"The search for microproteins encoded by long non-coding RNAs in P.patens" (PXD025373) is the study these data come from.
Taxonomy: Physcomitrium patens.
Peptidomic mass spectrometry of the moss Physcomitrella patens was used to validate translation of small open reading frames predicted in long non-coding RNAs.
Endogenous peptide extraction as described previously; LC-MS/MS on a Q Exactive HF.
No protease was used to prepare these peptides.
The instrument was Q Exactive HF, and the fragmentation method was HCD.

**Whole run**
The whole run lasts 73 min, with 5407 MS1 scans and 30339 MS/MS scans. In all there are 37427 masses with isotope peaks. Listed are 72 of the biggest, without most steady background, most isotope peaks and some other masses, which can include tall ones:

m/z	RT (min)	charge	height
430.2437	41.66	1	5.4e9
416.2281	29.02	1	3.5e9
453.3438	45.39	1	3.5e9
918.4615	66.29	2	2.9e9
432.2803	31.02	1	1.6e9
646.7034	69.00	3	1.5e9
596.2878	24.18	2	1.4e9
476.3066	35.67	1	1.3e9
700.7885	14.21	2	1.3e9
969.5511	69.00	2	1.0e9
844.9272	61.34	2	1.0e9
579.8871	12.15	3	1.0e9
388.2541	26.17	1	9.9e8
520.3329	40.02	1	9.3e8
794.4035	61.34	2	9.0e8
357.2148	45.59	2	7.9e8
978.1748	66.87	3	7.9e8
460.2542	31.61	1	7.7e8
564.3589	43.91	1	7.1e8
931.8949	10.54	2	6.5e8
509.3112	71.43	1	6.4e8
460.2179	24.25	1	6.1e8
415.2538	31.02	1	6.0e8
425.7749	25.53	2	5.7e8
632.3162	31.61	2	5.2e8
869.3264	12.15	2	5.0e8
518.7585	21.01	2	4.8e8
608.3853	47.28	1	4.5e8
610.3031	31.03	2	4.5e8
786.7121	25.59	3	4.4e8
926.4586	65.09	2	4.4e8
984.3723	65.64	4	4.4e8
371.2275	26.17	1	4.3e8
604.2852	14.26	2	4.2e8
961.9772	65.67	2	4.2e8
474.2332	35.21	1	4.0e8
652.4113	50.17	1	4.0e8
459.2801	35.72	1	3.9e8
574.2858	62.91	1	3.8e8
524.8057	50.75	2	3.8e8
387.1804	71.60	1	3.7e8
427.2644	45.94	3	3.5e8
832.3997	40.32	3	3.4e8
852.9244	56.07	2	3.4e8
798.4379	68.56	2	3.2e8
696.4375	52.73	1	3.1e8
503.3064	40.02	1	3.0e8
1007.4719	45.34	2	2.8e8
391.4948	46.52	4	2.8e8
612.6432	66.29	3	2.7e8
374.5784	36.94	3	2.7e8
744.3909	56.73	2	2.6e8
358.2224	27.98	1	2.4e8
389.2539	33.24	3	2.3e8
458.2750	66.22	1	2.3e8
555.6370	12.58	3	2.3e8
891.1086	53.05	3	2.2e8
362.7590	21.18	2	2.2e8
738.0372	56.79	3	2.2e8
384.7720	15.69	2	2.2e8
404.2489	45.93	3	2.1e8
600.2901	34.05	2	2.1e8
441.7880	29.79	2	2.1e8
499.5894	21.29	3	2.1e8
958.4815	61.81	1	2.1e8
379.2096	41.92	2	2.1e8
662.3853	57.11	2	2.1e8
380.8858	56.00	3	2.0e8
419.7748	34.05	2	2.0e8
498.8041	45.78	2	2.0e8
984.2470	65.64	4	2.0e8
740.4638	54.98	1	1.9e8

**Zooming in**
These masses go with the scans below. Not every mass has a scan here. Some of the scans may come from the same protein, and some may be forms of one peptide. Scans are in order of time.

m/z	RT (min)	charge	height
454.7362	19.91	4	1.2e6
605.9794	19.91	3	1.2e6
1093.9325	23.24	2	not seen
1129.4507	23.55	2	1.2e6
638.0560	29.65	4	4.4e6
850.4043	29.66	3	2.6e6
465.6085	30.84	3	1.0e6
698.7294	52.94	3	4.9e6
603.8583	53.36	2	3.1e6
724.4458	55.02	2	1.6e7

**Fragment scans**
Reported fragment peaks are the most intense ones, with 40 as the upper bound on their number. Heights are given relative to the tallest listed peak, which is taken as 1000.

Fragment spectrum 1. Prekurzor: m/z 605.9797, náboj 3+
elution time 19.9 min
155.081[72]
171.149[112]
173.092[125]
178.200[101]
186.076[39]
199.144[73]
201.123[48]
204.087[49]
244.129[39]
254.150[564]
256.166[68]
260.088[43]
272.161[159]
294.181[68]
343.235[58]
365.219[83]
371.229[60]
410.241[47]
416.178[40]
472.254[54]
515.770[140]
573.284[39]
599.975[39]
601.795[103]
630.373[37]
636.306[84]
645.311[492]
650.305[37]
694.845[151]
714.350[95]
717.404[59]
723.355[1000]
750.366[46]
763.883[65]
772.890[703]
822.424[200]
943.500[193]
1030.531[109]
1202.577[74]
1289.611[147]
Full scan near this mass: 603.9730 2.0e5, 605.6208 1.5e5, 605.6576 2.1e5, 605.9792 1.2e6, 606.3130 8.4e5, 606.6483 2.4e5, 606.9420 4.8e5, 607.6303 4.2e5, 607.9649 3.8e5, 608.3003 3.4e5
Peptide: ATVVGVSGDSPESHKAFK
Estimated confidence: confident, 99%
Labelled peaks:
155.081[72] = b2-H2O
171.149[112] = int(VV-CO)
173.092[125] = b2
178.200[101] = ?
186.076[39] = ?
199.144[73] = int(VV)
201.123[48] = int(TV)
204.087[49] = ?
244.129[39] = int(GVS)
254.150[564] = b3-H2O
256.166[68] = int(VVG)
260.088[43] = int(SGD)
272.161[159] = b3
294.181[68] = y2
343.235[58] = a4
365.219[83] = y3
371.229[60] = b4
410.241[47] = b5-H2O
416.178[40] = ?
472.254[54] = y8^2+
515.770[140] = y9^2+
573.284[39] = y10^2+
599.975[39] = p-H2O^3+
601.795[103] = y11^2+
630.373[37] = y5
636.306[84] = y12-H2O^2+
645.311[492] = y12^2+
650.305[37] = ?
694.845[151] = y13^2+
714.350[95] = y14-H2O^2+
717.404[59] = y6
723.355[1000] = y14^2+
750.366[46] = ?
763.883[65] = y15-H2O^2+
772.890[703] = y15^2+
822.424[200] = y16^2+
943.500[193] = y8
1030.531[109] = y9
1202.577[74] = y11
1289.611[147] = y12

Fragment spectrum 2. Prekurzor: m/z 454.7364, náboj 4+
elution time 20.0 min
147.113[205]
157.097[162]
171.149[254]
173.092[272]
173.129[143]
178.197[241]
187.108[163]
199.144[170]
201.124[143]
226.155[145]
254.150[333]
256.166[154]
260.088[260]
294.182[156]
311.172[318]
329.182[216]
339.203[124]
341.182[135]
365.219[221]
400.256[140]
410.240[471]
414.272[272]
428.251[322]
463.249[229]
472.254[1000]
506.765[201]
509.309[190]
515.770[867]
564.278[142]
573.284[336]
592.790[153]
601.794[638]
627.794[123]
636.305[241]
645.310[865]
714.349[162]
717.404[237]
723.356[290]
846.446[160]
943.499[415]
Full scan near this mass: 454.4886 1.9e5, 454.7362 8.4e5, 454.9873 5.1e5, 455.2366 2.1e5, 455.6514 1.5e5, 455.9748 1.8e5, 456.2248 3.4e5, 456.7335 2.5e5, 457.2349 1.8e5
The same neutral mass as scan 1, in a different charge state and at about the same time. Shared peaks include that scan's y6, y8, y8^2+, y9^2+, y10^2+, y11^2+, y12^2+ and y14^2+.
Peptide: ATVVGVSGDSPESHKAFK
Estimated confidence: confident, 99%
Labelled peaks:
147.113[205] = y1
157.097[162] = int(VG)
171.149[254] = int(VV-CO)
173.092[272] = b2
173.129[143] = int(TV-CO)
178.197[241] = ?
187.108[163] = int(VS)
199.144[170] = int(VV)
201.124[143] = int(TV)
226.155[145] = ?
254.150[333] = b3-H2O
256.166[154] = int(VVG)
260.088[260] = int(SGD)
294.182[156] = y2
311.172[318] = ?
329.182[216] = ?
339.203[124] = ?
341.182[135] = ?
365.219[221] = y3
400.256[140] = a5
410.240[471] = b5-H2O
414.272[272] = ?
428.251[322] = b5
463.249[229] = y8-H2O^2+
472.254[1000] = y8^2+
506.765[201] = y9-H2O^2+
509.309[190] = b6-H2O
515.770[867] = y9^2+
564.278[142] = y10-H2O^2+
573.284[336] = y10^2+
592.790[153] = y11-H2O^2+
601.794[638] = y11^2+
627.794[123] = ?
636.305[241] = y12-H2O^2+
645.310[865] = y12^2+
714.349[162] = y14-H2O^2+
717.404[237] = y6
723.356[290] = y14^2+
846.446[160] = y7
943.499[415] = y8

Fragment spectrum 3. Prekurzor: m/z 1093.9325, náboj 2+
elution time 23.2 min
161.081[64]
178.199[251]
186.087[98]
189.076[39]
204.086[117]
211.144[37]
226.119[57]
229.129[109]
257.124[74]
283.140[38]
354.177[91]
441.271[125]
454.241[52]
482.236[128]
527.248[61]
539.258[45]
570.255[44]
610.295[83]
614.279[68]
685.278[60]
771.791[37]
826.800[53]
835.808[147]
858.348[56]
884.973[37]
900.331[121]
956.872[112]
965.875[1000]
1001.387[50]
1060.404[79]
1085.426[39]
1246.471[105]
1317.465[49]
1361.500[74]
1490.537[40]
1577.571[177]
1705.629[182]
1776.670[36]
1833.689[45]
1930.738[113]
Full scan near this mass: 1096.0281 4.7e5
Peptide: AGGAPGAGASEDGESDDESHEEL
Estimated confidence: confident, 99%
Labelled peaks:
161.081[64] = ?
178.199[251] = ?
186.087[98] = b3
189.076[39] = ?
204.086[117] = ?
211.144[37] = ?
226.119[57] = int(GAP)
229.129[109] = a4
257.124[74] = b4
283.140[38] = int(GGAP)
354.177[91] = b5
441.271[125] = ?
454.241[52] = a7
482.236[128] = b7
527.248[61] = y4
539.258[45] = b8
570.255[44] = ?
610.295[83] = b9
614.279[68] = y5
685.278[60] = ?
771.791[37] = ?
826.800[53] = ?
835.808[147] = ?
858.348[56] = y7
884.973[37] = ?
900.331[121] = ?
956.872[112] = y19-H2O^2+
965.875[1000] = y19^2+
1001.387[50] = y20^2+
1060.404[79] = y9
1085.426[39] = p-NH3^2+
1246.471[105] = y11
1317.465[49] = ?
1361.500[74] = y12
1490.537[40] = y13
1577.571[177] = y14
1705.629[182] = y16
1776.670[36] = y17
1833.689[45] = y18
1930.738[113] = y19

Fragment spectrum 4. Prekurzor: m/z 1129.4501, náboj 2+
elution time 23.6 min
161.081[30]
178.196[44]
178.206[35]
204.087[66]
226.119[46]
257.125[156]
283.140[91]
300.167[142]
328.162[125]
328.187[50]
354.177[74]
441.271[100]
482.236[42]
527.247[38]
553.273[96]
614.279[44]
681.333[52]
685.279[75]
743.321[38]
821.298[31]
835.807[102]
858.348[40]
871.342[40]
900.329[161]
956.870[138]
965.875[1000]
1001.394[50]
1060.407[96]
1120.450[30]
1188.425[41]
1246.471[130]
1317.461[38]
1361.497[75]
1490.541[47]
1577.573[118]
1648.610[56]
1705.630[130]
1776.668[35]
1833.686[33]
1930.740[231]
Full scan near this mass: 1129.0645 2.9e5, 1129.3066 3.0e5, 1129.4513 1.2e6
Relative to scan 3, this peptide measures about 71.04 Da heavier. Recurring here: scan 3's y13, y14, y16, y17, y18, y19, y19^2+ and y20^2+. Moved by the same mass: that scan's b3 to 257.125 (b4 here), b4 to 328.162 (b5 here), b7 to 553.273 (b8 here), b9 to 681.333 (b10 here).
Peptide: AAGGAPGAGASEDGESDDESHEEL
Estimated confidence: confident, 99%
Labelled peaks:
161.081[30] = ?
178.196[44] = ?
178.206[35] = ?
204.087[66] = ?
226.119[46] = int(GAP)
257.125[156] = b4
283.140[91] = int(GGAP)
300.167[142] = a5
328.162[125] = b5
328.187[50] = ?
354.177[74] = int(PGAGA)
441.271[100] = ?
482.236[42] = b7
527.247[38] = y4
553.273[96] = b8
614.279[44] = y5
681.333[52] = b10
685.279[75] = ?
743.321[38] = y6
821.298[31] = ?
835.807[102] = ?
858.348[40] = y7
871.342[40] = ?
900.329[161] = ?
956.870[138] = y19-H2O^2+
965.875[1000] = y19^2+
1001.394[50] = y20^2+
1060.407[96] = y9
1120.450[30] = p-H2O^2+
1188.425[41] = ?
1246.471[130] = y11
1317.461[38] = ?
1361.497[75] = y12
1490.541[47] = y13
1577.573[118] = y14
1648.610[56] = y15
1705.630[130] = y16
1776.668[35] = y17
1833.686[33] = y18
1930.740[231] = y19

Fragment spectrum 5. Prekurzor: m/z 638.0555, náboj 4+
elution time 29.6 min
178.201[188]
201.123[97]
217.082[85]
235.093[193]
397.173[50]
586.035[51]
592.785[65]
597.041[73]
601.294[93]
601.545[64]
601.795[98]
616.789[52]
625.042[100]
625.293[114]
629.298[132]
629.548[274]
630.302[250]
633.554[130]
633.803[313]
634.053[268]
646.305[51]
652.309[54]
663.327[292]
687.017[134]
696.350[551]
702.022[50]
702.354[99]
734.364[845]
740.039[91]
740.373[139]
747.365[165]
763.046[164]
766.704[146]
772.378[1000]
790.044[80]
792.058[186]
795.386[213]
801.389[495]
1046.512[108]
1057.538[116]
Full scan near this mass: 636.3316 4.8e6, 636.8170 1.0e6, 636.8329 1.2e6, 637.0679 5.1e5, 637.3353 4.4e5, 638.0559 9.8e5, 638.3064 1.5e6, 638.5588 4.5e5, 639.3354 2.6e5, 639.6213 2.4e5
Peptide: SGMRDVVTDRDAVTNRDVVNNSE
Estimated confidence: fairly confident, 90%
Labelled peaks:
178.201[188] = ?
201.123[97] = int(VT)
217.082[85] = y2-H2O
235.093[193] = y2
397.173[50] = ?
586.035[51] = ?
592.785[65] = ?
597.041[73] = ?
601.294[93] = ?
601.545[64] = ?
601.795[98] = ?
616.789[52] = b11^2+
625.042[100] = ?
625.293[114] = ?
629.298[132] = ?
629.548[274] = ?
630.302[250] = b17^3+
633.554[130] = p-H2O^4+
633.803[313] = p-NH3^4+
634.053[268] = p-NH3^4+ isotope
646.305[51] = b6
652.309[54] = b12^2+
663.327[292] = b18^3+
687.017[134] = ?
696.350[551] = b19^3+
702.022[50] = ?
702.354[99] = ?
734.364[845] = b20^3+
740.039[91] = ?
740.373[139] = ?
747.365[165] = ?
763.046[164] = ?
766.704[146] = ?
772.378[1000] = b21^3+
790.044[80] = ?
792.058[186] = ?
795.386[213] = ?
801.389[495] = b22^3+
1046.512[108] = ?
1057.538[116] = ?

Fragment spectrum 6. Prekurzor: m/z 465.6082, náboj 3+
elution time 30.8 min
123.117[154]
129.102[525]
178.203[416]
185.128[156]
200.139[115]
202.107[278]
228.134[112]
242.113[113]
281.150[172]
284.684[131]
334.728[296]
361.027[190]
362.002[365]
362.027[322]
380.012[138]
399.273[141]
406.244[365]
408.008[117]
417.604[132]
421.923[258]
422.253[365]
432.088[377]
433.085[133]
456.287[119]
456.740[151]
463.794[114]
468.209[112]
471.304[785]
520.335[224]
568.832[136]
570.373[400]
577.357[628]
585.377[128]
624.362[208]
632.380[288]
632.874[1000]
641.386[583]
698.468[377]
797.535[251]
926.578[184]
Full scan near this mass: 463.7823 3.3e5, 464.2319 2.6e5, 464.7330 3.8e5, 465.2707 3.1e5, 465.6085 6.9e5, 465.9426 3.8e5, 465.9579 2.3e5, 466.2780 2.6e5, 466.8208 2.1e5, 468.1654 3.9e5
Peptide: [Acetyl]-AQNLEVKVPRAK
Estimated confidence: confident, 99%
Labelled peaks:
123.117[154] = ?
129.102[525] = y1-H2O
178.203[416] = ?
185.128[156] = ?
200.139[115] = y2-H2O
202.107[278] = ?
228.134[112] = int(NL)
242.113[113] = b2
281.150[172] = ?
284.684[131] = ?
334.728[296] = ?
361.027[190] = ?
362.002[365] = ?
362.027[322] = ?
380.012[138] = ?
399.273[141] = y7^2+
406.244[365] = ?
408.008[117] = ?
417.604[132] = ?
421.923[258] = ?
422.253[365] = ?
432.088[377] = ?
433.085[133] = ?
456.287[119] = ?
456.740[151] = ?
463.794[114] = y8^2+
468.209[112] = ?
471.304[785] = y4
520.335[224] = y9^2+
568.832[136] = ?
570.373[400] = y5
577.357[628] = y10^2+
585.377[128] = ?
624.362[208] = ?
632.380[288] = y11-H2O^2+
632.874[1000] = y11-NH3^2+
641.386[583] = y11^2+
698.468[377] = y6
797.535[251] = y7
926.578[184] = y8

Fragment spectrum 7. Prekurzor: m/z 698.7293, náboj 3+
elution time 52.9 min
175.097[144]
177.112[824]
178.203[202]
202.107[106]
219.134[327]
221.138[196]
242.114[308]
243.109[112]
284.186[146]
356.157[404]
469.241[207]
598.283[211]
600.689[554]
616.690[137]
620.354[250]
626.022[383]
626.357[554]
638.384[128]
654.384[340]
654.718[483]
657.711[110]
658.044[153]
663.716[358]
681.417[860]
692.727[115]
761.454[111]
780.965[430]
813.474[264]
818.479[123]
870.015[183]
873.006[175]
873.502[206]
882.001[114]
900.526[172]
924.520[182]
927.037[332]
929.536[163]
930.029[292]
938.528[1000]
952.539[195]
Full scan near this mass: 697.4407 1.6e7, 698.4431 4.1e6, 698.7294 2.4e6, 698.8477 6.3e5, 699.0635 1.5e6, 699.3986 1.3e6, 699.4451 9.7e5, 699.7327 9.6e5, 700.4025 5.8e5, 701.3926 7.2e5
Relative to scan 6, the neutral mass is about 699.36 Da heavier. The peaks in common include that scan's b2. Shifted by that mass, divided by the ion's charge: scan 6's y8^2+ to 813.474 (y15^2+ here), y9^2+ to 870.015 (y16^2+ here), y10^2+ to 927.037 (y17^2+ here).
Peptide: [Acetyl]-AQNLEVKVPRAKIAPSMLS
Estimated confidence: fairly confident, 90%
Labelled peaks:
175.097[144] = ?
177.112[824] = ?
178.203[202] = ?
202.107[106] = ?
219.134[327] = y2
221.138[196] = ?
242.114[308] = b2
243.109[112] = int(QN)
284.186[146] = ?
356.157[404] = b3
469.241[207] = b4
598.283[211] = b5
600.689[554] = ?
616.690[137] = ?
620.354[250] = ?
626.022[383] = ?
626.357[554] = ?
638.384[128] = ?
654.384[340] = ?
654.718[483] = ?
657.711[110] = ?
658.044[153] = ?
663.716[358] = ?
681.417[860] = ?
692.727[115] = p-H2O^3+
761.454[111] = ?
780.965[430] = b14^2+
813.474[264] = y15^2+
818.479[123] = ?
870.015[183] = y16^2+
873.006[175] = b16^2+
873.502[206] = b16^2+ isotope
882.001[114] = ?
900.526[172] = ?
924.520[182] = b8
927.037[332] = y17^2+
929.536[163] = ?
930.029[292] = ?
938.528[1000] = b17^2+
952.539[195] = ?

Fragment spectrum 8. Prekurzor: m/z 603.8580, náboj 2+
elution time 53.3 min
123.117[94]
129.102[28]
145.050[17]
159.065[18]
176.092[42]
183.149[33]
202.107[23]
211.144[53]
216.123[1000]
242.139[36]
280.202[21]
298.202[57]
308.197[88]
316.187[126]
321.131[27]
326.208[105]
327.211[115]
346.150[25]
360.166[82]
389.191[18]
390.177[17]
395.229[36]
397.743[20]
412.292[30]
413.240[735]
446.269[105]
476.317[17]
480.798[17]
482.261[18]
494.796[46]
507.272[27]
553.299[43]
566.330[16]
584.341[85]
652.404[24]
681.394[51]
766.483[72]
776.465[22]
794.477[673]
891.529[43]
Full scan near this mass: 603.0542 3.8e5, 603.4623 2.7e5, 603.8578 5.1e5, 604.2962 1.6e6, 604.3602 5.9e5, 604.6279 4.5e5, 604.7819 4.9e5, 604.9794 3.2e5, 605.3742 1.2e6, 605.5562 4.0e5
Peptide: KLAVGDPLPPLS
Estimated confidence: confident, 99%
Labelled peaks:
123.117[94] = ?
129.102[28] = ?
145.050[17] = ?
159.065[18] = ?
176.092[42] = ?
183.149[33] = int(PL-CO)
202.107[23] = ?
211.144[53] = int(PL)
216.123[1000] = ?
242.139[36] = ?
280.202[21] = ?
298.202[57] = ?
308.197[88] = int(PLP)
316.187[126] = y3
321.131[27] = ?
326.208[105] = ?
327.211[115] = ?
346.150[25] = ?
360.166[82] = ?
389.191[18] = ?
390.177[17] = ?
395.229[36] = y4-H2O
397.743[20] = b8^2+
412.292[30] = b4
413.240[735] = y4
446.269[105] = b9^2+
476.317[17] = ?
480.798[17] = ?
482.261[18] = ?
494.796[46] = b10^2+
507.272[27] = ?
553.299[43] = ?
566.330[16] = b6-H2O
584.341[85] = b6
652.404[24] = ?
681.394[51] = b7
766.483[72] = a8
776.465[22] = b8-H2O
794.477[673] = b8
891.529[43] = b9

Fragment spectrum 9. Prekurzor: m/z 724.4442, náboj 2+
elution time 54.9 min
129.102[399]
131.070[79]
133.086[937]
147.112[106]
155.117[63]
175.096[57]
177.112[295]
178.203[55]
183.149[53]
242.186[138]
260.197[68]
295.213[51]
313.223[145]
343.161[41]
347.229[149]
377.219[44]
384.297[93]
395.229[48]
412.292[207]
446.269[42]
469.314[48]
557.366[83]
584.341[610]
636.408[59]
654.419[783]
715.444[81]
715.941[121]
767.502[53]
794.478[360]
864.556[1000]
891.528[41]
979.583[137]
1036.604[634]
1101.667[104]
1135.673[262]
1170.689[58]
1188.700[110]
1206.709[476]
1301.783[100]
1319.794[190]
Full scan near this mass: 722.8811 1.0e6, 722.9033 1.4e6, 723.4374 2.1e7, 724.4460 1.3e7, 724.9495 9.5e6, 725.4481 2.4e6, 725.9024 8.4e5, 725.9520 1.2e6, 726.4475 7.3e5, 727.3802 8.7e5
Compared with scan 8, the neutral mass is about 241.17 Da heavier. The peaks in common include scan 8's b4, b6, b8, b9 and b9^2+. Moved by the same mass: scan 8's y3 to 557.366 (y5 here), y4 to 654.419 (y6 here).
Peptide: KLAVGDPLPPLSLK
Estimated confidence: confident, 99%
Labelled peaks:
129.102[399] = y1-H2O
131.070[79] = ?
133.086[937] = ?
147.112[106] = y1
155.117[63] = ?
175.096[57] = ?
177.112[295] = ?
178.203[55] = ?
183.149[53] = ?
242.186[138] = b2
260.197[68] = y2
295.213[51] = b3-H2O
313.223[145] = b3
343.161[41] = int(AVGD)
347.229[149] = y3
377.219[44] = ?
384.297[93] = a4
395.229[48] = int(PPLS)
412.292[207] = b4
446.269[42] = b9^2+
469.314[48] = b5
557.366[83] = y5
584.341[610] = b6
636.408[59] = y6-H2O
654.419[783] = y6
715.444[81] = p-H2O^2+
715.941[121] = p-NH3^2+
767.502[53] = y7
794.478[360] = b8
864.556[1000] = y8
891.528[41] = b9
979.583[137] = y9
1036.604[634] = y10
1101.667[104] = b11
1135.673[262] = y11
1170.689[58] = b12-H2O
1188.700[110] = b12
1206.709[476] = y12
1301.783[100] = b13
1319.794[190] = y13

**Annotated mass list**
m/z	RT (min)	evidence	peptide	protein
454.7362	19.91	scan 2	ATVVGVSGDSPESHKAFK	thioredoxin-dependent peroxiredoxin (A0A2K1IDG0)
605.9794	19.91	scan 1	ATVVGVSGDSPESHKAFK	thioredoxin-dependent peroxiredoxin (A0A2K1IDG0)
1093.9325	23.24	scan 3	AGGAPGAGASEDGESDDESHEEL	Uncharacterized protein (A9T7Y9)
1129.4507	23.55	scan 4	AAGGAPGAGASEDGESDDESHEEL	Uncharacterized protein (A9T7Y9)
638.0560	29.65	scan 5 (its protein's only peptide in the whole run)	SGMRDVVTDRDAVTNRDVVNNSE	Peroxisomal membrane protein PEX14 (A9TTH7) (rests on one peptide)
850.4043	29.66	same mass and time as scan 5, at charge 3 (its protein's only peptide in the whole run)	SGMRDVVTDRDAVTNRDVVNNSE	Peroxisomal membrane protein PEX14 (A9TTH7) (rests on one peptide)
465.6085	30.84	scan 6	[Acetyl]-AQNLEVKVPRAK	Ribulose-phosphate 3-epimerase (A9RDV0)
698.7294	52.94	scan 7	[Acetyl]-AQNLEVKVPRAKIAPSMLS	Ribulose-phosphate 3-epimerase (A9RDV0)
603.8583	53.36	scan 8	KLAVGDPLPPLS	thioredoxin-dependent peroxiredoxin (A0A2K1IDG0)
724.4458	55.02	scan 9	KLAVGDPLPPLSLK	thioredoxin-dependent peroxiredoxin (A0A2K1IDG0)

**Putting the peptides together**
- Scans 1, 2, 8 and 9: 3 peptides of thioredoxin-dependent peroxiredoxin (LOC112277170, A0A2K1IDG0). These scans cover residues 72-85 and 134-151 of its 219 residues.
- Scans 3 and 4: 2 peptides of Uncharacterized protein (LOC112288048, A9T7Y9). These scans cover residues 639-662 of its 662 residues.
- Scans 6 and 7: 2 peptides of Ribulose-phosphate 3-epimerase (LOC112295085, A9RDV0). These scans cover residues 2-20 of its 237 residues.